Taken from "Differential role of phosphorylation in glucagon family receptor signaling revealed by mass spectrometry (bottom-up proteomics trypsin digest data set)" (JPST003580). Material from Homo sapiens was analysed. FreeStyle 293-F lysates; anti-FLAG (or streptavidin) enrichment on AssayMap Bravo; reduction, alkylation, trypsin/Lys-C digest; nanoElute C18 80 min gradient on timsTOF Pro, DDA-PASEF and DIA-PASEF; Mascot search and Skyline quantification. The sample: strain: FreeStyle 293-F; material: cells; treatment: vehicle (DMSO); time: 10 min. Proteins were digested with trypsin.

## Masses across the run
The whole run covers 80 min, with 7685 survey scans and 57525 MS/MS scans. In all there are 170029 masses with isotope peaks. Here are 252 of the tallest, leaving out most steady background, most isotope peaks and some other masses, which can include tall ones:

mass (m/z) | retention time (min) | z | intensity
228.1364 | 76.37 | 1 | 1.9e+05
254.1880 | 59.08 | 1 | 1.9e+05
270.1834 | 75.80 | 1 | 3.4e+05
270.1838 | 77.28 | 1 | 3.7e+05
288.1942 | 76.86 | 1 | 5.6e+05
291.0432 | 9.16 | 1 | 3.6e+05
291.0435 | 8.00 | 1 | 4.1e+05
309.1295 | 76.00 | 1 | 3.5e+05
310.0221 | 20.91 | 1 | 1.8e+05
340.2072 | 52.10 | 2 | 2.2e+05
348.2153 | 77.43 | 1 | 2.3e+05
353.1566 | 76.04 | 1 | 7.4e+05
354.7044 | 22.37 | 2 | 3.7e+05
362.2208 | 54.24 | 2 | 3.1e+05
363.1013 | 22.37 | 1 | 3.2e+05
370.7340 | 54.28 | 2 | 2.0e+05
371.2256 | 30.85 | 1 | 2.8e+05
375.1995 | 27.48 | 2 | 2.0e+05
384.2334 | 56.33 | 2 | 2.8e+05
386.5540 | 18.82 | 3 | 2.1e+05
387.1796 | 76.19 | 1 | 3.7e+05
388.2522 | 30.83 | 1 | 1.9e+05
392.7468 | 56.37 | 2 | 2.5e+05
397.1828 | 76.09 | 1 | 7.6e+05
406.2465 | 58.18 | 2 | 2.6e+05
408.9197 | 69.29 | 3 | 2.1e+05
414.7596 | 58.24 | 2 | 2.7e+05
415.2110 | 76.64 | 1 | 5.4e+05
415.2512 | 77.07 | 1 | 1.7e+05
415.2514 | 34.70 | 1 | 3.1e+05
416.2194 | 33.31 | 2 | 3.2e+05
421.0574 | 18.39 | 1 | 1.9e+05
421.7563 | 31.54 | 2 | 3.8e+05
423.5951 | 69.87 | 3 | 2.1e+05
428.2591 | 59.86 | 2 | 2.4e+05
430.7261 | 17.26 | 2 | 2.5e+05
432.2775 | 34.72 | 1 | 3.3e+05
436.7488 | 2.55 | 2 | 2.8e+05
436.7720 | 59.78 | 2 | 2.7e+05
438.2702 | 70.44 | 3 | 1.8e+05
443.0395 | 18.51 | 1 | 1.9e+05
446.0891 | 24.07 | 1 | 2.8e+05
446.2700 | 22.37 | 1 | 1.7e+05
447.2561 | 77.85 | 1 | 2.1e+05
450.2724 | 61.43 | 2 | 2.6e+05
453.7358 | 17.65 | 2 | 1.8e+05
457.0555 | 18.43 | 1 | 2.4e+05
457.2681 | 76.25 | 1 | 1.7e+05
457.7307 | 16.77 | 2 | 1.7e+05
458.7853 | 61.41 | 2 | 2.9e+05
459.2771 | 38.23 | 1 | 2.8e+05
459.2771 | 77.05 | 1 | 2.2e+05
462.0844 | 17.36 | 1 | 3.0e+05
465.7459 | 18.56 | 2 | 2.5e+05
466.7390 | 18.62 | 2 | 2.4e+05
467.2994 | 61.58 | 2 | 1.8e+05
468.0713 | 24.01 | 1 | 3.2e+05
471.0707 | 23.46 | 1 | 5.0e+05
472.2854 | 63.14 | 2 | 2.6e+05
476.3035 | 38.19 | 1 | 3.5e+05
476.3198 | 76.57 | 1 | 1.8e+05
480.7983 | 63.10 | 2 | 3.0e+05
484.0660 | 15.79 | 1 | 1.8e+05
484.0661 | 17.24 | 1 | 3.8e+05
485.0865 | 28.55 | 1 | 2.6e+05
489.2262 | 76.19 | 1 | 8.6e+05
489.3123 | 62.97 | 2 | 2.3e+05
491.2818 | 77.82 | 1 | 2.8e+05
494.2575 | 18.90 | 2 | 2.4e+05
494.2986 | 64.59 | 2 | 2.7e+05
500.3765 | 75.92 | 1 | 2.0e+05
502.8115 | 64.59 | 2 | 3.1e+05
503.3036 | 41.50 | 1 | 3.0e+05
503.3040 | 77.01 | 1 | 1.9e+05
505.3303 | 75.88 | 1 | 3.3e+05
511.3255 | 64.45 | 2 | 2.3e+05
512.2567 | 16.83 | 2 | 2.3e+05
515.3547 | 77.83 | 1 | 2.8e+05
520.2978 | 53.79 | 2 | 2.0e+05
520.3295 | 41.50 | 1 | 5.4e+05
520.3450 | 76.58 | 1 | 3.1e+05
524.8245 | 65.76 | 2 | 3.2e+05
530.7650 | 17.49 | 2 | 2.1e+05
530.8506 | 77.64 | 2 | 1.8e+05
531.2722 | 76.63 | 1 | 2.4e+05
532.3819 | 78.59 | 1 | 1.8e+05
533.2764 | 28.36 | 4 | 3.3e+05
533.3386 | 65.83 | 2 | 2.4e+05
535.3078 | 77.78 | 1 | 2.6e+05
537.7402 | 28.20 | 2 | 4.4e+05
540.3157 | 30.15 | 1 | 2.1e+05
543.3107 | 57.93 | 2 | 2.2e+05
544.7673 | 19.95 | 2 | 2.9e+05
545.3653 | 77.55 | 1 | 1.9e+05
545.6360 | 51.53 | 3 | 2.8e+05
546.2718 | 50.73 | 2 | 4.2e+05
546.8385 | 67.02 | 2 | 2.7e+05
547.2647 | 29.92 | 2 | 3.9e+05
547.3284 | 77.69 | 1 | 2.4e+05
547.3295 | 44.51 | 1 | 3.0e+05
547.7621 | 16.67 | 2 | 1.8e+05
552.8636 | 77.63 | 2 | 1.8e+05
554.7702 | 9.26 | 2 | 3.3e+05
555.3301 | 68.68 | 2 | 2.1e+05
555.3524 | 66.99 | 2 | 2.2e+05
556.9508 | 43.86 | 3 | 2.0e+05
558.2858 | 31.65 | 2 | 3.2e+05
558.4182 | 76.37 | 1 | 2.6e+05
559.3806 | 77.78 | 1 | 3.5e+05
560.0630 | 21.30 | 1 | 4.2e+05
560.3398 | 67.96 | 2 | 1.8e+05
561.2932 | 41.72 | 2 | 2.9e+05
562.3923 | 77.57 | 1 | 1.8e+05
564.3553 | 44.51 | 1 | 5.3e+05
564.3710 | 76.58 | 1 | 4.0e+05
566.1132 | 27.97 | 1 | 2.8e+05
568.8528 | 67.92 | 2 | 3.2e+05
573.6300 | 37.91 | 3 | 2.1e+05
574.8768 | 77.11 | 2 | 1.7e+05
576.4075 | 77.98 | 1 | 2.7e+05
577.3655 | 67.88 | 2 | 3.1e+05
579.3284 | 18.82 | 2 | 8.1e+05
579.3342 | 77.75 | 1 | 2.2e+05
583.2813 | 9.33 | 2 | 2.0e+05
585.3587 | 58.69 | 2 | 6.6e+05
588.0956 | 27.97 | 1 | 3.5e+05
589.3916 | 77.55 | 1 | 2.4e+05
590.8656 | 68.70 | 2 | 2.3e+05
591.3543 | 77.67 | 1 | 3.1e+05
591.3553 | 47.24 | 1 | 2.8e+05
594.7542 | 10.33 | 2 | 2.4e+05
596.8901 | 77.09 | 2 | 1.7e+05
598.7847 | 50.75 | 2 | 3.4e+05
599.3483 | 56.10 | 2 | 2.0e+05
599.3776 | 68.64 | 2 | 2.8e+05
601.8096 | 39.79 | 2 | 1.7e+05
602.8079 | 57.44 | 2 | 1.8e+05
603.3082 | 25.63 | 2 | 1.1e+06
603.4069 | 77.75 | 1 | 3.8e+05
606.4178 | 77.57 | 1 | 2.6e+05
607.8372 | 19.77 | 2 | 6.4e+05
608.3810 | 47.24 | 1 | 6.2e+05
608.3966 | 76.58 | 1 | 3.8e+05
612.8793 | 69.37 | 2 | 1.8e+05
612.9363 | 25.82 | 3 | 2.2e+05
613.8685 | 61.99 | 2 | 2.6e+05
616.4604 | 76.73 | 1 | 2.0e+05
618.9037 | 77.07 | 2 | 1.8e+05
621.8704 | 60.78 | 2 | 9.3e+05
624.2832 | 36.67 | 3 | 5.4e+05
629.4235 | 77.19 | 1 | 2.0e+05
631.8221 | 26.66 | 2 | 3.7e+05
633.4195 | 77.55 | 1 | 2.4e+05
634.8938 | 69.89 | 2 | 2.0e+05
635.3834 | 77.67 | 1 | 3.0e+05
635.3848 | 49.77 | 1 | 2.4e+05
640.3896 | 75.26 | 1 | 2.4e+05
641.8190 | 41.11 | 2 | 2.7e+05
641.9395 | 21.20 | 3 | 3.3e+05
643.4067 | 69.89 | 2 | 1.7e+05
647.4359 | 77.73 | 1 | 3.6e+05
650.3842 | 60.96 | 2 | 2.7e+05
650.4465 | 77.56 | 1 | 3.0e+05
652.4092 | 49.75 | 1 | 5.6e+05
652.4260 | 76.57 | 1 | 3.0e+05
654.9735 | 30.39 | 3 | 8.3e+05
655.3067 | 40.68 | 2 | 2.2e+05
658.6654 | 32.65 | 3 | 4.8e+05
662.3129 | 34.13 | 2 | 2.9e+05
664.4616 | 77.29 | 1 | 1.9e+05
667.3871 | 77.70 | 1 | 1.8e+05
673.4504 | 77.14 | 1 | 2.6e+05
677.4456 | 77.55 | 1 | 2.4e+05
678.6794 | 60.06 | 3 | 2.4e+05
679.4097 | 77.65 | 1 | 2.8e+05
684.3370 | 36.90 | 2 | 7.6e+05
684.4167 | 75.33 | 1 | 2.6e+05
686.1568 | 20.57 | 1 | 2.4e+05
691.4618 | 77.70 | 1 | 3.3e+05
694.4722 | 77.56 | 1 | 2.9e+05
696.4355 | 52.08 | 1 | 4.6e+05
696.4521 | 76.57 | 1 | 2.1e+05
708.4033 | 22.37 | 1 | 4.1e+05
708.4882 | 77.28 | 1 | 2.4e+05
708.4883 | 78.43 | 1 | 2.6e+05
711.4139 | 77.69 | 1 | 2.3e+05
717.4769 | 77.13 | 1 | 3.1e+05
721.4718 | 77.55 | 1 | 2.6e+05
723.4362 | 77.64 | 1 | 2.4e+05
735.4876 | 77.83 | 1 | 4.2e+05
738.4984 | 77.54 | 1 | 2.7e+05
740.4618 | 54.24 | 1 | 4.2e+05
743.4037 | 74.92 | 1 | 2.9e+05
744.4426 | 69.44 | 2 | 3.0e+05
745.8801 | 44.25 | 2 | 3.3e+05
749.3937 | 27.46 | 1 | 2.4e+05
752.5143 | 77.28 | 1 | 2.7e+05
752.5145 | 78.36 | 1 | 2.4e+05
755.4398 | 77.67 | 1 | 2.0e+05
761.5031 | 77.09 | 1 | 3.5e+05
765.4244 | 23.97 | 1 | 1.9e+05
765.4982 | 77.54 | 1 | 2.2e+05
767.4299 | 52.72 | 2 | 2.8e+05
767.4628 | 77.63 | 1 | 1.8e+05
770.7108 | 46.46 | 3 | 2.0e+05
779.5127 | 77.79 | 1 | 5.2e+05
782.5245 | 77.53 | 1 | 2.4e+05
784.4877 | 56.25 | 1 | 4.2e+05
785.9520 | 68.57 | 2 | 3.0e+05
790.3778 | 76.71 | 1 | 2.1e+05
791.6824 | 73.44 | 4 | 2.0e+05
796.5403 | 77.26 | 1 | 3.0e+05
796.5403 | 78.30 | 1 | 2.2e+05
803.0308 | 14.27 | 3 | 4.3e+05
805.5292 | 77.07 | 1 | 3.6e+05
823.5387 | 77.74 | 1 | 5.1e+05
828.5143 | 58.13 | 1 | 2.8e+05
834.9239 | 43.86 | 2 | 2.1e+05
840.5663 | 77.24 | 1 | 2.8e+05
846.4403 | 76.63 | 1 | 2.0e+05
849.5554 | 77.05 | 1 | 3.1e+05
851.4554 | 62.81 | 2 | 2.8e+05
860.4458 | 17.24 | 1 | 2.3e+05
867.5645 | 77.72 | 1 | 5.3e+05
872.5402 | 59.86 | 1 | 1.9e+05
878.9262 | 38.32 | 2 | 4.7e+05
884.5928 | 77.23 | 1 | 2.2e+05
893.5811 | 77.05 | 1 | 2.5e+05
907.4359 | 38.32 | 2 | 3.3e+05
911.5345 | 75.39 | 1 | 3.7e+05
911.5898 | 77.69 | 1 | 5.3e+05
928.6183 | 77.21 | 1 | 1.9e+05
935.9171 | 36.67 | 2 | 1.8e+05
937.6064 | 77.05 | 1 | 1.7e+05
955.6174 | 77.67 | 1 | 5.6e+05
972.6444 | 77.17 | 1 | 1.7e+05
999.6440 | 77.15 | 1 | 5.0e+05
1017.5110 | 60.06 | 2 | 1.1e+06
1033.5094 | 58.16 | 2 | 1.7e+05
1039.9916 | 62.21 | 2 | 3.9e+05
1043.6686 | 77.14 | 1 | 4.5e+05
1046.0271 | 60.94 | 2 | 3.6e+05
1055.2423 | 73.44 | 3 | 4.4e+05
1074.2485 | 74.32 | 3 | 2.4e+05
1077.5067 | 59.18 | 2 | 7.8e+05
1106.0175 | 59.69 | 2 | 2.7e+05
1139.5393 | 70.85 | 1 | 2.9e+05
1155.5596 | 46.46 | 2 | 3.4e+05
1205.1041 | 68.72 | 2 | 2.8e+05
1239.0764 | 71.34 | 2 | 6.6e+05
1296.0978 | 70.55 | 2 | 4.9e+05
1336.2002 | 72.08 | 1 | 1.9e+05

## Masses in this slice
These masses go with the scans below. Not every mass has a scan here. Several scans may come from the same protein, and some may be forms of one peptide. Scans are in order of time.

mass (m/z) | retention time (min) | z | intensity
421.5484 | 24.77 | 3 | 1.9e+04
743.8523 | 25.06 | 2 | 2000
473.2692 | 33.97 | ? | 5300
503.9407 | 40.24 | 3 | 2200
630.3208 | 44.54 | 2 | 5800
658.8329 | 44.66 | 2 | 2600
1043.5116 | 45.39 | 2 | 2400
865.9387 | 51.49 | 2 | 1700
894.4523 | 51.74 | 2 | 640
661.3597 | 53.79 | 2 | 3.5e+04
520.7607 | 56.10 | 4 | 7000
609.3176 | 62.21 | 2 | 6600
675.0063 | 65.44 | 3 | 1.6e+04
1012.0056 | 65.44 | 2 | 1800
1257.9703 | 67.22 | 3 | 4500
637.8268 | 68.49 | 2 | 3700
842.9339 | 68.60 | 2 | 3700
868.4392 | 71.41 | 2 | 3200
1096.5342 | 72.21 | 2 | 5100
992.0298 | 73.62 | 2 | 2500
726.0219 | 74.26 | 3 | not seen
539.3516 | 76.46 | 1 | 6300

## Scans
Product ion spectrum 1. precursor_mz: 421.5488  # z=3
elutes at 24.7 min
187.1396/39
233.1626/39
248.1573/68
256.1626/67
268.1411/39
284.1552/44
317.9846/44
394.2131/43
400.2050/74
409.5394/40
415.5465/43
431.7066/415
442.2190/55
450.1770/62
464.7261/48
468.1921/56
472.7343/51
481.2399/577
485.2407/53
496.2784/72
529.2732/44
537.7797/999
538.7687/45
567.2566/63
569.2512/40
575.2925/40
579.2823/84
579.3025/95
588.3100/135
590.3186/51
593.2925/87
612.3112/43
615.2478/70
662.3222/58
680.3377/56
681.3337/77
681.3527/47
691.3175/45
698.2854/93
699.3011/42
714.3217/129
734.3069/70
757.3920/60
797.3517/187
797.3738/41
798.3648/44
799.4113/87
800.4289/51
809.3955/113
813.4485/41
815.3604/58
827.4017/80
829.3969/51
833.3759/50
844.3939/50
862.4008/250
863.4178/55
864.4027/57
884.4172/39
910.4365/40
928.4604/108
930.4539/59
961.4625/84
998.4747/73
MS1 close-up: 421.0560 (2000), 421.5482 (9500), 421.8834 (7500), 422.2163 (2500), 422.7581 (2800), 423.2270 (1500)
ID: none found

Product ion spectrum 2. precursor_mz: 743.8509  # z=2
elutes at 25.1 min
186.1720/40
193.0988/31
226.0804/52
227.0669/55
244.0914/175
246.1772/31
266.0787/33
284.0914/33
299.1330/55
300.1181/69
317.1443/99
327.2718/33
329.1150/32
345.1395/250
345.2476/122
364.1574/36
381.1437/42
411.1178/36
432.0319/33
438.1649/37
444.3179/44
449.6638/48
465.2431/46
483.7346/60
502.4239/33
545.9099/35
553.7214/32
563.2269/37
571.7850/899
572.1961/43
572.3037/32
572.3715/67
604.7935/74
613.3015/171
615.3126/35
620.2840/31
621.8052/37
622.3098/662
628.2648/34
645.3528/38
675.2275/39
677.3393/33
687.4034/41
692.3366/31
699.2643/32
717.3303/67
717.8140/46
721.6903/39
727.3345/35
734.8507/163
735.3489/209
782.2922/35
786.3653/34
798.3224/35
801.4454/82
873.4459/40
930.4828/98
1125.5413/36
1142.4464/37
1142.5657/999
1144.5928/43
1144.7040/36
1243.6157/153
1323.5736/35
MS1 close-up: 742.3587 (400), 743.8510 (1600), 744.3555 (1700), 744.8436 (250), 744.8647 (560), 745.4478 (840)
ID: DQTPDENDQVVVK
Reliability: near certain
Labelled peaks:
1142.57: y10+
571.79: y10++
622.31: y11++
345.14: b3+
735.35: prec-NH3++
244.09: b2+
613.30: y11-H2O++
734.85: prec-H2O++
1243.62: y11+
345.25: y3+
317.14: a3+
930.48: y8+
801.45: y7+
572.37: y5+
227.07: b2-NH3+
226.08: b2-H2O+
444.32: y4+
687.40: y6+
1142.45: b10+
1125.54: y10-NH3+
782.29: b7-H2O+
1323.57: b12-NH3+
677.34: y12-H2O++
246.18: y2+

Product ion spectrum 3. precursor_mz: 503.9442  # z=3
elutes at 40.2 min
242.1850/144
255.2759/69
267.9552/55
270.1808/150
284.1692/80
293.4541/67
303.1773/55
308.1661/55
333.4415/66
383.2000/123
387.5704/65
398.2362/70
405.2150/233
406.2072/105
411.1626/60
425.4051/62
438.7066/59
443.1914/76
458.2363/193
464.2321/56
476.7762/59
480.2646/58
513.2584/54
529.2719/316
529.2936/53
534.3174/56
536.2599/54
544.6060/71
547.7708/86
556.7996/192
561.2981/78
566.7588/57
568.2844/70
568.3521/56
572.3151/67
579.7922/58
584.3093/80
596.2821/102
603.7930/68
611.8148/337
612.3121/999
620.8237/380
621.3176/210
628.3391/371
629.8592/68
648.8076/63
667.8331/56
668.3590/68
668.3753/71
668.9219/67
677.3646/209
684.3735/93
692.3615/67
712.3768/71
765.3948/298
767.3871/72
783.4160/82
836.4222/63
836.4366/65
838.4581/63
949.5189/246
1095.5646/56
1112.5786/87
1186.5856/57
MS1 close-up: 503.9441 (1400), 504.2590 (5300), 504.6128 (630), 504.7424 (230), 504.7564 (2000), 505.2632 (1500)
ID: [+57.0215]-VIQYLAHVASSHK
Reliability: likely
Labelled peaks:
612.31: y11-NH3++
620.82: y11++
628.34: y6+
611.81: y11-H2O++
529.27: y5+
765.39: y7+
949.52: y9+
405.22: int IQY
677.36: y12++
458.24: y4+
556.80: y10++
270.18: b2+
242.19: a2+
383.20: y7++
1112.58: y10+
284.17: y2+
561.30: b4+
398.24: b3+
668.36: y12-H2O++
836.44: y8+
1095.56: y10-NH3+

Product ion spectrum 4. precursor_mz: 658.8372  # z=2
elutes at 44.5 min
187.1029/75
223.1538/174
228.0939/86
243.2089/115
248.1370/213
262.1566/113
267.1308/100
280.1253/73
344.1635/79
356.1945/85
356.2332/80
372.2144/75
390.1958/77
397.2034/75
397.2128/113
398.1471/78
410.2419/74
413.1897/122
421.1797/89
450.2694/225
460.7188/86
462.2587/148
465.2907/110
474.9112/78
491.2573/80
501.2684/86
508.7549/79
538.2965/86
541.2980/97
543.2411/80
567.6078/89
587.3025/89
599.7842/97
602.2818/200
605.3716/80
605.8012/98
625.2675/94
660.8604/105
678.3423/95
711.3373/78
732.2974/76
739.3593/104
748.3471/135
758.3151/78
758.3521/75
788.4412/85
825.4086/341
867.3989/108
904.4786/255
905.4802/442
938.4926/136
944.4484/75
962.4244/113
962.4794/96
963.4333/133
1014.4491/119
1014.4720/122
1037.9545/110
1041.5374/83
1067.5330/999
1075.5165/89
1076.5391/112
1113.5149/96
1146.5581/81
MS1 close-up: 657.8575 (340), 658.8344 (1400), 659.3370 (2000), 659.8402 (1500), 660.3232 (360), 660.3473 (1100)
ID: [+57.0215]-AFHPDLEFVGK
Reliability: toss-up
Lower-ranked matches: AFH[+57.0215]PDLEFVGK [long shot]
Localization is not certain.
Labelled peaks, assuming the first:
904.48: y8+
450.27: y4+
248.14: a2+
413.19: b3+
1014.47: b8+
867.40: b7+
1113.51: b9+
625.27: b5+
1041.54: y9+

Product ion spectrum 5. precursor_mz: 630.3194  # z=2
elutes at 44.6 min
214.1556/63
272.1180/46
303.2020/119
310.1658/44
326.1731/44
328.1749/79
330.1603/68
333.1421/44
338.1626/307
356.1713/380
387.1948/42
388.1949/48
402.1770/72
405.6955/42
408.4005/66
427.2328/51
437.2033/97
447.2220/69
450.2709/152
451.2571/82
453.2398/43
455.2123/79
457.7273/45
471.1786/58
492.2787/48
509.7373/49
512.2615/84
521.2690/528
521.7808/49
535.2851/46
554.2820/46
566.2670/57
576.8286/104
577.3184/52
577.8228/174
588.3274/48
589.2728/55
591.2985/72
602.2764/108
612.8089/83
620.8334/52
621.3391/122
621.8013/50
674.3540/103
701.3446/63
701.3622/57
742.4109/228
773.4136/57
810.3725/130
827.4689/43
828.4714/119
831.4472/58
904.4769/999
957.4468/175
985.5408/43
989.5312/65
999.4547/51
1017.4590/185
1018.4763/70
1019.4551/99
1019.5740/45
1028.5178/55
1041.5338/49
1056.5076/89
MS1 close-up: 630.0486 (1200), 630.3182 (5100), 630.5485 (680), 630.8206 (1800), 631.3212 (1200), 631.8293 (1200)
ID: AFHPDLEFVGK
Reliability: near certain
Labelled peaks:
904.48: y8+
521.27: y9++
356.17: b3+
338.16: b3-H2O+
957.45: b8+
450.27: y4+
810.37: b7+
303.20: y3+
1056.51: b9+
512.26: y9-H2O++
328.17: a3+
455.21: int PDLE
701.34: int PDLEFV
1028.52: a9+
1041.53: y9+
326.17: int PDL
405.70: b7++

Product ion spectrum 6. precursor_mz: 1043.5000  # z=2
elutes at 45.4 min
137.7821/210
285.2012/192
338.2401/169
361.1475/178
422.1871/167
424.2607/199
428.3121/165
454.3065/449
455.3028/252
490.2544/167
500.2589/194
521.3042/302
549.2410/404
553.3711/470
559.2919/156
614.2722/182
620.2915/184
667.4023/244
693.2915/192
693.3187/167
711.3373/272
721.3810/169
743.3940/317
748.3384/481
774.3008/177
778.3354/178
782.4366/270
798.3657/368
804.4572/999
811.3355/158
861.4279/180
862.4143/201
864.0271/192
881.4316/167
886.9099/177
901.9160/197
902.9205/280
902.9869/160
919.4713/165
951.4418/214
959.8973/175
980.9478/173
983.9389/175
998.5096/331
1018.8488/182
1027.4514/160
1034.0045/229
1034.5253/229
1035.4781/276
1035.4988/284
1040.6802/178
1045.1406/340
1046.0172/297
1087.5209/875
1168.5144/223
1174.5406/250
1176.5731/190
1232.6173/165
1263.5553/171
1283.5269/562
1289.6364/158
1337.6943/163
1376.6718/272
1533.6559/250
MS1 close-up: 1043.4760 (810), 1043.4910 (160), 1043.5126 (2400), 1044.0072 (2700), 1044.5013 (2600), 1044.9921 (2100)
ID: ALVGLVN[+0.9840]DESPEIQAQC[+57.0215]NK
Reliability: very likely
Lower-ranked matches: ALVGLVNDESPEIQAQC[+57.0215]NK with an M+1 precursor [long shot]
Labelled peaks, assuming the first:
1087.52: y9+
748.34: y6+
553.37: b6+
454.31: b5+
549.24: y4+
1174.54: y10+
1533.66: y13+
951.44: y17++
901.92: y16++
620.29: y5+
861.43: y7+

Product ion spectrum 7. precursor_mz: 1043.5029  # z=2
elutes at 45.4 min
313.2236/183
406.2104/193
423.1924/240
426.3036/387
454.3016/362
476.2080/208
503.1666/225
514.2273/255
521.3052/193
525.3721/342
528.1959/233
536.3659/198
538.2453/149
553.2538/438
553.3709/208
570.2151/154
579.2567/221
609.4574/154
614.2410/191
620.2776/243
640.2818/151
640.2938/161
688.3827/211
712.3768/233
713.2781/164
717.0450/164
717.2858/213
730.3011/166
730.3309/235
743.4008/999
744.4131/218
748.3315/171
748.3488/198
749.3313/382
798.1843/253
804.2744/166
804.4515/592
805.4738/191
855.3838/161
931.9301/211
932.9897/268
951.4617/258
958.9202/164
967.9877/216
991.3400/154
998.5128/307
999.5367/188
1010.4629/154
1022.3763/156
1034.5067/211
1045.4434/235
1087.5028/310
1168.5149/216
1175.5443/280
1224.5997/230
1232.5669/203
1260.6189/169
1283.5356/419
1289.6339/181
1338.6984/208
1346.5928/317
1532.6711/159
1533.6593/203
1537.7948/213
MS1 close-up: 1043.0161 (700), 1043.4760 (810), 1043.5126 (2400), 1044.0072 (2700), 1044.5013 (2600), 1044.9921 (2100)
Same precursor as scan 6 and at about the same time. A modification may sit on another residue here, which would move the fragments between the two sites. Shared peaks include scan 6's b5+, b6+, y5+, y13+ and y17++.
ID: ALVGLVNDESPEIQ[+0.9840]AQC[+57.0215]NK
Reliability: toss-up
Lower-ranked matches: ALVGLVNDESPEIQAQC[+57.0215]N[+0.9840]K [long shot]
Localization is not certain.
Labelled peaks, assuming the first:
749.33: y6+
454.30: b5+
998.51: b10+
1175.54: y10+
951.46: y17++
620.28: y5+
1224.60: b12+
579.26: y10-H2O++
1537.79: b15+
1034.51: prec-H2O++
553.37: b6+
1533.66: y13+

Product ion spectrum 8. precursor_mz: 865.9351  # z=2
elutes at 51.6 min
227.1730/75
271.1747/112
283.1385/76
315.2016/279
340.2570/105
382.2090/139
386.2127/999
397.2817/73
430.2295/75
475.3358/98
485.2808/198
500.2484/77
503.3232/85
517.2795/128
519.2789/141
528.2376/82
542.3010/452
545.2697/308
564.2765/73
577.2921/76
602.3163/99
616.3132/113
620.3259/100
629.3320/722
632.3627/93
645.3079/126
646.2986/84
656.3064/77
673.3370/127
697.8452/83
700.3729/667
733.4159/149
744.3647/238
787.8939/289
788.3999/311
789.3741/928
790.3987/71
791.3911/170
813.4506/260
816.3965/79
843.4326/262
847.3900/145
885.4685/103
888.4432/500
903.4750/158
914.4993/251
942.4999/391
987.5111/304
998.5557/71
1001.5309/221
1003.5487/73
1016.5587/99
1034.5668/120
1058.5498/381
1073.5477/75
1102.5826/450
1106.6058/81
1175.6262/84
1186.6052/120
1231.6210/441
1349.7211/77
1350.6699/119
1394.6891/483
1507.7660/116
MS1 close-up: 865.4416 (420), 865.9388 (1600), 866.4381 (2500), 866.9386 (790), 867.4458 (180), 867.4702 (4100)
ID: VGPQYQAVVPDFDPAK
Reliability: near certain
Labelled peaks:
789.37: y7+
888.44: y8+
942.50: b9+
1058.55: y10+
788.40: y14++ isotope
545.27: b5+
987.51: y9+
787.89: y14++
315.20: y3+
843.43: b8+
744.36: b7+
382.21: b4+
1186.61: y11+
816.40: y15++
656.31: b6-NH3+
283.14: int GPQ
577.29: y5+
430.23: y4+

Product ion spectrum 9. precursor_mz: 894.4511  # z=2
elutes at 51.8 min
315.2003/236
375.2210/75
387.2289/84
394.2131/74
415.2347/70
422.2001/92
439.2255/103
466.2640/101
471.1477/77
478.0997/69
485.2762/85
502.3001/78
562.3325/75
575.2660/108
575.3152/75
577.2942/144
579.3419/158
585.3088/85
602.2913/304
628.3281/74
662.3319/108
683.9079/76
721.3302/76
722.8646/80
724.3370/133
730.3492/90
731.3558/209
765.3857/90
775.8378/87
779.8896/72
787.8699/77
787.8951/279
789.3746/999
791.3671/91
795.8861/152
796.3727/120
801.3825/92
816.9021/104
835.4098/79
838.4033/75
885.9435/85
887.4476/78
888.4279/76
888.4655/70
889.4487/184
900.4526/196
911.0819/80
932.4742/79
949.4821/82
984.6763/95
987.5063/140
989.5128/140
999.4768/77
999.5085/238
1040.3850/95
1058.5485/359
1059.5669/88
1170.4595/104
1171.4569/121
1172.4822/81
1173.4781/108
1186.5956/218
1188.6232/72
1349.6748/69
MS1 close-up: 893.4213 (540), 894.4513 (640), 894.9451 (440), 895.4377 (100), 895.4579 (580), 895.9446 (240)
Relative to scan 8, this peptide measures about 57.03 Da heavier. Shared peaks include that scan's y3+, y5+, y7+, y8+, y9+, y10+, y11+ and y14++. Moved by the same mass: that scan's b5+ to 602.29, b7+ to 801.38, b8+ to 900.45.
ID: [+57.0215]-VGPQYQAVVPDFDPAK
Reliability: likely
Labelled peaks:
789.37: y7+
1058.55: y10+
602.29: b5+
787.90: y14++
999.51: b9+
315.20: y3+
1186.60: y11+
900.45: b8+
577.29: y5+
987.51: y9+
439.23: b4+
801.38: b7+
422.20: b4-NH3+
730.35: b6+
885.94: prec-NH3++
888.43: y8+
1349.67: y12+

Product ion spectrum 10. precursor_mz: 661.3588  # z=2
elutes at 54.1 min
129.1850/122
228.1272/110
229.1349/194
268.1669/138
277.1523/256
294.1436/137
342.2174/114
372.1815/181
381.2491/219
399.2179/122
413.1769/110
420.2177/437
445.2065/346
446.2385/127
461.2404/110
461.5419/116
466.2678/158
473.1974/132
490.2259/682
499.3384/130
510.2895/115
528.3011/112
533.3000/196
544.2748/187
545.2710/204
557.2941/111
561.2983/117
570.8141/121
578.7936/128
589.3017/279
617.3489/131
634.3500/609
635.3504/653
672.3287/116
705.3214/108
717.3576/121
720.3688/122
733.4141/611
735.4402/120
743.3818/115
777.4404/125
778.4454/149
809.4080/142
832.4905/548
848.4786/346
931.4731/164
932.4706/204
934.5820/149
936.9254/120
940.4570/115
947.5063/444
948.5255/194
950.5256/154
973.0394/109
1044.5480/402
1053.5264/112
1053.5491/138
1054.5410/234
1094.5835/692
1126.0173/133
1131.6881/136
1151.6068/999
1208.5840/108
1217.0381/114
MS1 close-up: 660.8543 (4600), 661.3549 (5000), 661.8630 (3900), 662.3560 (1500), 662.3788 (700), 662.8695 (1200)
ID: [+57.0215]-IGFDVVTLSGTR
Reliability: very likely
Labelled peaks:
1151.61: y11+
1094.58: y10+
490.23: b4+
733.41: y7+
634.35: y6+
832.49: y8+
947.51: y9+
420.22: y4+
589.30: b5+
533.30: y5+
561.30: a5+
461.24: int FDVV

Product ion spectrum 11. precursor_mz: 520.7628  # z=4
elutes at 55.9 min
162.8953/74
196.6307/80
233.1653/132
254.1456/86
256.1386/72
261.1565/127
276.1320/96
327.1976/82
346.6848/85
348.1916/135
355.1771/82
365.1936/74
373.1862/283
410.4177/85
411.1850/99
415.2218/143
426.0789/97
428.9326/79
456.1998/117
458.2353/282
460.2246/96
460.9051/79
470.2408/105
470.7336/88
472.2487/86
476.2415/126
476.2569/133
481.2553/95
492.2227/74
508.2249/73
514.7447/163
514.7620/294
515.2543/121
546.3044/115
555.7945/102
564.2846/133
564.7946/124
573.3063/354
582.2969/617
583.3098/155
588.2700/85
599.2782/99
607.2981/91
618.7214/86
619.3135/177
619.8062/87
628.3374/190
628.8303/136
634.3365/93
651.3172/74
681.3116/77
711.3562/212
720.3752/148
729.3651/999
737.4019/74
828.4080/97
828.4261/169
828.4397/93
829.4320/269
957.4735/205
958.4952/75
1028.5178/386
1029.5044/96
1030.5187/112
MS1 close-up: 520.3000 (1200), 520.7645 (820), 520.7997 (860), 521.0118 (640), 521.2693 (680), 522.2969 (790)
ID: no reliable match

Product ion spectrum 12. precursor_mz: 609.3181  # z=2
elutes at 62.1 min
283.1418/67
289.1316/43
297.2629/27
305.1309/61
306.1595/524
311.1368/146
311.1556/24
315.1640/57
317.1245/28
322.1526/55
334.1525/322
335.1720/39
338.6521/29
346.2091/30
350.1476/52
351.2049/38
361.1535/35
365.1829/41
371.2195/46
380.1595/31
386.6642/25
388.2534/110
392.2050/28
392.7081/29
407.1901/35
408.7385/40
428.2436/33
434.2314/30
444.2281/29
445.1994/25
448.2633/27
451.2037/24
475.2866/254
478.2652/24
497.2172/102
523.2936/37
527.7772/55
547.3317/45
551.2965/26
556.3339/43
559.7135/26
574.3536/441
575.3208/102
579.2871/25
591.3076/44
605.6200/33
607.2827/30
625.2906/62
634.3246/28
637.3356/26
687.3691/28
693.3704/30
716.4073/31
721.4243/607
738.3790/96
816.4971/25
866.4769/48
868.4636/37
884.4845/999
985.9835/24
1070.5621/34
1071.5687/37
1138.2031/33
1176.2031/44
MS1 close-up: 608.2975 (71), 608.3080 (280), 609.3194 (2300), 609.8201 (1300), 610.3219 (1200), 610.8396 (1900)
ID: FWYFVSQLK
Reliability: near certain
Labelled peaks:
884.48: y7+
721.42: y6+
306.16: a2+
574.35: y5+
334.15: b2+
475.29: y4+
311.14: int YF
388.25: y3+
497.22: b3+
283.14: int YF-CO
315.16: int VSQ
322.15: int WY-CO
350.15: int WY
866.48: y7-H2O+
1071.57: y8+ isotope
1070.56: y8+
434.23: y7-NH3++

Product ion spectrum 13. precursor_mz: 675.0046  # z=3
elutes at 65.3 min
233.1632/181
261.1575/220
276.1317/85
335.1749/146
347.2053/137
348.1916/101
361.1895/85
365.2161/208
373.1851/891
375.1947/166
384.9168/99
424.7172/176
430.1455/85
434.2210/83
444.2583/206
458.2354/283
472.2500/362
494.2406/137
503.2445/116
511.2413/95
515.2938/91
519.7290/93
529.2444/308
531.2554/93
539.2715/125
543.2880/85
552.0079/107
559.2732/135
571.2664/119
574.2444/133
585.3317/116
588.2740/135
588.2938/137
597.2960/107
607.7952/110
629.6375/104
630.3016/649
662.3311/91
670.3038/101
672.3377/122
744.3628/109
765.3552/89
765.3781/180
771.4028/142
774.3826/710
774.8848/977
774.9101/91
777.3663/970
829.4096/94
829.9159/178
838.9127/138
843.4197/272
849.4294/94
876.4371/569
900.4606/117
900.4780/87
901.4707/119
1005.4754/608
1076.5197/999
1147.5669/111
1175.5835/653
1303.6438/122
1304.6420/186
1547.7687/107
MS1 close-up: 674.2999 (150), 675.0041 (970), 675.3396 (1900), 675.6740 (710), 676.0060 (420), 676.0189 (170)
ID: FLSQPFQVAEVFTGHMGK
Reliability: near certain
Labelled peaks:
1076.52: y10+
774.88: y14++ isotope
777.37: y7+
373.19: int QPF
774.38: y14++
1175.58: y11+
630.30: y6+
1005.48: y9+
876.44: y8+
458.24: b4-H2O+
261.16: b2+
1304.64: y12+ isotope
233.16: a2+
765.38: y14-H2O++
829.92: y15-NH3++
335.17: y3+
494.24: y9-H2O++
588.29: y11++
672.34: int PFQVAE
1303.64: y12+
503.24: y9++
1147.57: b10+
1547.77: y14+
348.19: b3+
829.41: y15-H2O++
276.13: int FQ
543.29: int PFQVA

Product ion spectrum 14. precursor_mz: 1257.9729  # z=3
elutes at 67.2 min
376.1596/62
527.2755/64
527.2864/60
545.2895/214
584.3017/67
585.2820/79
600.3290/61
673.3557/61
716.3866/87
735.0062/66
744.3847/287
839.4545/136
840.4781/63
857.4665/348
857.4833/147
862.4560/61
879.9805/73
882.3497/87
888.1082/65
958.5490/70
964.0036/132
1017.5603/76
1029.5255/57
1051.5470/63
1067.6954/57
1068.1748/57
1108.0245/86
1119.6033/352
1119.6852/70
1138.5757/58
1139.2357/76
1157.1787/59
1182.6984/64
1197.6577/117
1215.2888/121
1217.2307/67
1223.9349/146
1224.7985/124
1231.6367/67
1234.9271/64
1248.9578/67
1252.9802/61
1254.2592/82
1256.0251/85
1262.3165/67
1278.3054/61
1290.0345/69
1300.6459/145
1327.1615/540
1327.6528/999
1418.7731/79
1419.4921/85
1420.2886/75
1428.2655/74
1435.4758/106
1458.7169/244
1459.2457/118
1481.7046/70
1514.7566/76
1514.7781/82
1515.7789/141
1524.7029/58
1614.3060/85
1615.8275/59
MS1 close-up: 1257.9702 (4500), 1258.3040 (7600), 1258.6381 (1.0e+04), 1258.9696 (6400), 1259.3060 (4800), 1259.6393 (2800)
ID: GSITSVQAIYVPADDLTDPAPATTFAH[+57.0215]LDATTVLSR
Reliability: long shot
Lower-ranked matches: GSITSVQAIYVPAD[+57.0215]DLTDPAPATTFAHLDATTVLSR [long shot]; GSITSVQAIYVPADD[+57.0215]LTDPAPATTFAHLDATTVLSR [long shot]; GSITSVQAIYVPADDLTD[+57.0215]PAPATTFAHLDATTVLSR [long shot]
Localization is not certain.
Labelled peaks, assuming the first:
1327.65: y25++ isotope
1327.16: y25++
1119.60: b11+
857.47: b9+
744.38: b8+
545.29: b6+
839.45: b9-H2O+
716.39: a8+
1614.31: y30++
1514.76: y28++
673.36: b7+
862.46: y8+
527.29: b6-H2O+

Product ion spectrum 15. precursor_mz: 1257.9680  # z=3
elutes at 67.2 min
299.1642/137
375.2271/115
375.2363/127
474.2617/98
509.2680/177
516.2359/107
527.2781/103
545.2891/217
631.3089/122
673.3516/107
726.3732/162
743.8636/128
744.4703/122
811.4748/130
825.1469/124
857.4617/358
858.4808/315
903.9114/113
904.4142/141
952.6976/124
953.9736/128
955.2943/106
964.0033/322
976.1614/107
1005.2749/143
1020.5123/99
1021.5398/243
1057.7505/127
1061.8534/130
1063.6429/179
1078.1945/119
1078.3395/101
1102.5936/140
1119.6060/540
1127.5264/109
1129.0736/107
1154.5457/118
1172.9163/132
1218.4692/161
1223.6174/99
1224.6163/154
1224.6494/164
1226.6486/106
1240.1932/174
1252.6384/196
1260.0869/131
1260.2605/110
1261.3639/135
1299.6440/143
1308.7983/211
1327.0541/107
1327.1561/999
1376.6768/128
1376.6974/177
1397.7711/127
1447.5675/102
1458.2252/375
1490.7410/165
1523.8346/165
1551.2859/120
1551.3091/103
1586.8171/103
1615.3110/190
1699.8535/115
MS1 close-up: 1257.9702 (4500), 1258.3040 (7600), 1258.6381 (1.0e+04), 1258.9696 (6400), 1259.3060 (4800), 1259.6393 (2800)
ID: unassigned

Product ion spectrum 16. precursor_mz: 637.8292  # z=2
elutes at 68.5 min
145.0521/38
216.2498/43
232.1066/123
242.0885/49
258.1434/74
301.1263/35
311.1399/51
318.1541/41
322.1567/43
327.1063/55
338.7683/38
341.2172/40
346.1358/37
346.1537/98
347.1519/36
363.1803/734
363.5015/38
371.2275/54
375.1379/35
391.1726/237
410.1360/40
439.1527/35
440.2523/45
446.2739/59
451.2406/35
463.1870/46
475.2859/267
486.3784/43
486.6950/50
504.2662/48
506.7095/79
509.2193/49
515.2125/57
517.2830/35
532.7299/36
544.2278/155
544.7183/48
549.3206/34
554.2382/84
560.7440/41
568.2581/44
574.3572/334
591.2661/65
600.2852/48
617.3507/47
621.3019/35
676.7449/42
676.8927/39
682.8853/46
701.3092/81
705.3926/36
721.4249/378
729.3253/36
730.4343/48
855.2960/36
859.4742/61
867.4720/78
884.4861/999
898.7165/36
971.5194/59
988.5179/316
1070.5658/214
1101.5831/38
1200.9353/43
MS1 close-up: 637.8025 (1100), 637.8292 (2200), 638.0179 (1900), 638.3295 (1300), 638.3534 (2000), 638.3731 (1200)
Against scan 12, the neutral mass is about 57.02 Da heavier. The peaks in common include scan 12's y4+, y5+, y6+, y7+ and y8+. Shifted by that mass: scan 12's b2+ to 391.17, b3+ to 554.24.
ID: [+57.0215]-FWYFVSQLK
Reliability: very likely
Labelled peaks:
884.49: y7+
363.18: a2+
721.42: y6+
574.36: y5+
475.29: y4+
391.17: b2+
1070.57: y8+
554.24: b3+
701.31: b4+
867.47: y7-NH3+
371.23: y3-NH3+
311.14: int YF

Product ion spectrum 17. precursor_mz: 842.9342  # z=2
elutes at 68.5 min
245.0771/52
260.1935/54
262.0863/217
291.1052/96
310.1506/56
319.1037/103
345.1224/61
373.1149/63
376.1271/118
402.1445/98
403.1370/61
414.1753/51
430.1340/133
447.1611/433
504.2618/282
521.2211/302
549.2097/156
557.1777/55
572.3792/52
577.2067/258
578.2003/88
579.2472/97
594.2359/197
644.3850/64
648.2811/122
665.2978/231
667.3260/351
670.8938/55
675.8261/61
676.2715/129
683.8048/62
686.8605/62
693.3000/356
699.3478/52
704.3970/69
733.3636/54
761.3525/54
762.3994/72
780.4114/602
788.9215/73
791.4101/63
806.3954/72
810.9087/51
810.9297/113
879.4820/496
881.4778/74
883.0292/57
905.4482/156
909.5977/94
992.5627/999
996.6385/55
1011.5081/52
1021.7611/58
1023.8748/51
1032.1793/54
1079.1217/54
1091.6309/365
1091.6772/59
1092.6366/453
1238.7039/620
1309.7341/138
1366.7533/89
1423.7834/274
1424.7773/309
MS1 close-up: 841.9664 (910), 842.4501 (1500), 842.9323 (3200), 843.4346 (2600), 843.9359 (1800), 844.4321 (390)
ID: [+57.0215]-GM[+15.9949]GGAFVLVLYDEIK
Reliability: toss-up
Lower-ranked matches: [+57.0215]-GM[+15.9949]GGAFVLVLYDELK [toss-up]
Mass alone cannot separate the I and L versions.
Labelled peaks, assuming the first:
992.56: y8+
1238.70: y10+
780.41: y6+
879.48: y7+
1092.64: y9+ isotope
447.16: b5+
1091.63: y9+
693.30: b7+
667.33: y5+
1424.78: y13+ isotope
521.22: int LYDE
504.26: y4+
1423.78: y13+
262.09: b2+
594.24: b6+
905.45: b9+
1309.73: y11+
376.13: b4+
810.93: prec-CH4SO++
319.10: b3+
1366.75: y12+
762.40: y6-H2O+
806.40: b8+
260.19: y2+
245.08: int DE

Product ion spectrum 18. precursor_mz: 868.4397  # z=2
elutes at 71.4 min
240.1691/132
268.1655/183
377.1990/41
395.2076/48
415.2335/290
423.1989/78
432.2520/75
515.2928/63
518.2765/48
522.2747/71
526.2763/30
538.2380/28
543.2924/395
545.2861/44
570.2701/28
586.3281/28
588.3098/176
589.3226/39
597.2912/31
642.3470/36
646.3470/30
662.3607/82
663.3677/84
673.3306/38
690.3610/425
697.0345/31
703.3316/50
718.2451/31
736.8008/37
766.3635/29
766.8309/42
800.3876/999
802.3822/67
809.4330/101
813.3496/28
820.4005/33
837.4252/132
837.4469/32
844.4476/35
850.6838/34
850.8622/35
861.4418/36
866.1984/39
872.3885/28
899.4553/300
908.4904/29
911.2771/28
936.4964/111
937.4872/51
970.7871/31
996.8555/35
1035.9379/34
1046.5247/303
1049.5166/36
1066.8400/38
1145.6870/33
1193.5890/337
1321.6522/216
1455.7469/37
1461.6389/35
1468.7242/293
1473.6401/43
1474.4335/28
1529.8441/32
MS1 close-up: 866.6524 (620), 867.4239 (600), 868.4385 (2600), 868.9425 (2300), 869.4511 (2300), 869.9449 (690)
ID: EQTLAQIDFMQKQR
Reliability: toss-up
Labelled peaks:
1046.52: b9+
899.46: b8+
588.31: y9-H2O++
837.45: y6+

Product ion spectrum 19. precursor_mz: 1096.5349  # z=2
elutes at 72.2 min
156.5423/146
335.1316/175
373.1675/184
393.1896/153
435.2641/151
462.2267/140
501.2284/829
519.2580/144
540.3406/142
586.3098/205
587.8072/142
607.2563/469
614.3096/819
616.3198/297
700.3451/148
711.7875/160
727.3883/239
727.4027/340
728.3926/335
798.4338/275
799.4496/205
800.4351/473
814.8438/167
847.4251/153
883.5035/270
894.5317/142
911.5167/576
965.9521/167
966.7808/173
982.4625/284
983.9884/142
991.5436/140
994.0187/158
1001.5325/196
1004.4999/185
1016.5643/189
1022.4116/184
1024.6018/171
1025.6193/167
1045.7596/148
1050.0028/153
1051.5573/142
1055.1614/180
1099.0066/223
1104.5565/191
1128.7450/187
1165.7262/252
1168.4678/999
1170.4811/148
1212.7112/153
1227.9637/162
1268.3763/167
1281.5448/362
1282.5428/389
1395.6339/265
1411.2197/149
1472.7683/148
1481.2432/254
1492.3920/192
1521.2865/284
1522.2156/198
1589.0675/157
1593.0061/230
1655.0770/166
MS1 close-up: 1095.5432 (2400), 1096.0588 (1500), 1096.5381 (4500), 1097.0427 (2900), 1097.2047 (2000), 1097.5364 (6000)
ID: [+57.0215]-SLQDIIAILGM[+15.9949]DELSEEDK
Reliability: toss-up
Labelled peaks:
1168.47: y10+
501.23: b4+
614.31: b5+
911.52: b8+
607.26: y5+
1282.54: y11+ isotope
1281.54: y11+
727.40: b6+
798.43: b7+
373.17: y3-H2O+
1024.60: b9+

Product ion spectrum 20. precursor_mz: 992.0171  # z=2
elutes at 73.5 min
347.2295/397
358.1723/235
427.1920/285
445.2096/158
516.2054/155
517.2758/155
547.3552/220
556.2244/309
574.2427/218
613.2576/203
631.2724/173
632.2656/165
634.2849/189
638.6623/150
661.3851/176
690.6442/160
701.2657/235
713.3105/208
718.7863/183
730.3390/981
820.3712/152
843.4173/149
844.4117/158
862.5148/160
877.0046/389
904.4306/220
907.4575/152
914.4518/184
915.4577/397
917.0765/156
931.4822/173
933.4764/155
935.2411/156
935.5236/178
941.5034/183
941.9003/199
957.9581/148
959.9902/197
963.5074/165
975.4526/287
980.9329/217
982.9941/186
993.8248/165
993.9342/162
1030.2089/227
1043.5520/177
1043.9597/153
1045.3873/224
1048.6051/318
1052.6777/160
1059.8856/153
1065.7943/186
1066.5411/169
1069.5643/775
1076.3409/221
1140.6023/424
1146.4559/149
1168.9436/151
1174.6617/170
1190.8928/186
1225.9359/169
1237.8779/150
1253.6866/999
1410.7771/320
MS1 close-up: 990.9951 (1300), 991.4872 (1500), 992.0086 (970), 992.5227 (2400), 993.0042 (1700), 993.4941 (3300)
ID: [+57.0215]-AGATSEGVLANFFNSLLSK
Reliability: likely
Labelled peaks:
1253.69: y11+
730.34: b8+
1069.56: y9+
1140.60: y10+
347.23: y3+
427.19: b5-H2O+
358.17: b4+
547.36: y5+
574.24: b6+
613.26: b7-H2O+
982.99: prec-H2O++
914.45: b10+
661.39: y6+
631.27: b7+
445.21: b5+
843.42: b9+

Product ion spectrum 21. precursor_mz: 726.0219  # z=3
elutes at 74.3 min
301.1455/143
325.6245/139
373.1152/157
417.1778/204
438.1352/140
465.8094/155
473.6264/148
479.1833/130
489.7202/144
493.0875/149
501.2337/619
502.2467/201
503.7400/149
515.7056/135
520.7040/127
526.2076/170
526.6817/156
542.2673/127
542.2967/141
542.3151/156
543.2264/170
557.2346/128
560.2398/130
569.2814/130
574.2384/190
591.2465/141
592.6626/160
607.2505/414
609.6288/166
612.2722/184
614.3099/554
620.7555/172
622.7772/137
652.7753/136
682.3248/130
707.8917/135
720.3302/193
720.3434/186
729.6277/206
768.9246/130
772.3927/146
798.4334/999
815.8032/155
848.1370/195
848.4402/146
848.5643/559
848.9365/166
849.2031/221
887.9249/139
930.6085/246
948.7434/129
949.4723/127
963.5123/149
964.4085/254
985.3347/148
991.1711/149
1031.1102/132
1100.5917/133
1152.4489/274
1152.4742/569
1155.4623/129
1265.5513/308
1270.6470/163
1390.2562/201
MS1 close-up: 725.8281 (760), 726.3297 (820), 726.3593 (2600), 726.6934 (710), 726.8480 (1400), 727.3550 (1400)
ID: [+57.0215]-SLQDIIAILGMDELSEEDK
Reliability: toss-up
Labelled peaks:
798.43: b7+
501.23: b4+
1152.47: y10+
614.31: b5+
607.25: y5+
1265.55: y11+
964.41: y8+
417.18: int LGMD
720.34: y6+

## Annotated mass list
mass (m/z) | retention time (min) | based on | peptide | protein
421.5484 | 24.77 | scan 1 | unknown | -
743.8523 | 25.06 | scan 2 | DQTPDENDQVVVK | IGF2BP3
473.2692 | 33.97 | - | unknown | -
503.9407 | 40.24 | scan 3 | [+57.0215]-VIQYLAHVASSHK (uncertain) | MYH10, if the peptide is right
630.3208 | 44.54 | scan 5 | AFHPDLEFVGK | FADS2
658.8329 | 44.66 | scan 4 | [+57.0215]-AFHPDLEFVGK (only a guess) | FADS2, if the peptide is right
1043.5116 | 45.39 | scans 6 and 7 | ALVGLVN[+0.9840]DESPEIQAQC[+57.0215]NK (modification uncertain) | TTI1
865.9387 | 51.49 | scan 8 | VGPQYQAVVPDFDPAK | RCOR1
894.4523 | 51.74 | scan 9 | [+57.0215]-VGPQYQAVVPDFDPAK (uncertain) | RCOR1, if the peptide is right
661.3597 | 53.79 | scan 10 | [+57.0215]-IGFDVVTLSGTR | NTPCR
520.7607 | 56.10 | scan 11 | unknown | -
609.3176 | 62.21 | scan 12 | FWYFVSQLK | RPL18A
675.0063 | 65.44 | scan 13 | FLSQPFQVAEVFTGHMGK | ATP5F1B
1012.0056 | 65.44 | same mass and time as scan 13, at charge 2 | FLSQPFQVAEVFTGHMGK | ATP5F1B
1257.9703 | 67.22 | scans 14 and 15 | GSITSVQAIYVPADDLTDPAPATTFAH[+57.0215]LDATTVLSR (only a guess) | ATP5F1B, if the peptide is right
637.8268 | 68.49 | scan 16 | [+57.0215]-FWYFVSQLK | RPL18A
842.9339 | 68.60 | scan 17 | [+57.0215]-GM[+15.9949]GGAFVLVLYDEIK (I or L uncertain) | SLC25A5 (or a close relative)
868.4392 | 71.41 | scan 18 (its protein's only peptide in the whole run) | EQTLAQIDFMQKQR (uncertain) | KNL1, if the peptide is right (rests on one peptide)
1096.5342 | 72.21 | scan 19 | [+57.0215]-SLQDIIAILGM[+15.9949]DELSEEDK (only a guess) | ATP5F1B, if the peptide is right
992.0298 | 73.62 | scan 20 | [+57.0215]-AGATSEGVLANFFNSLLSK (uncertain) | DYNC1LI1, if the peptide is right
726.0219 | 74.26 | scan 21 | [+57.0215]-SLQDIIAILGMDELSEEDK (only a guess) | ATP5F1B, if the peptide is right
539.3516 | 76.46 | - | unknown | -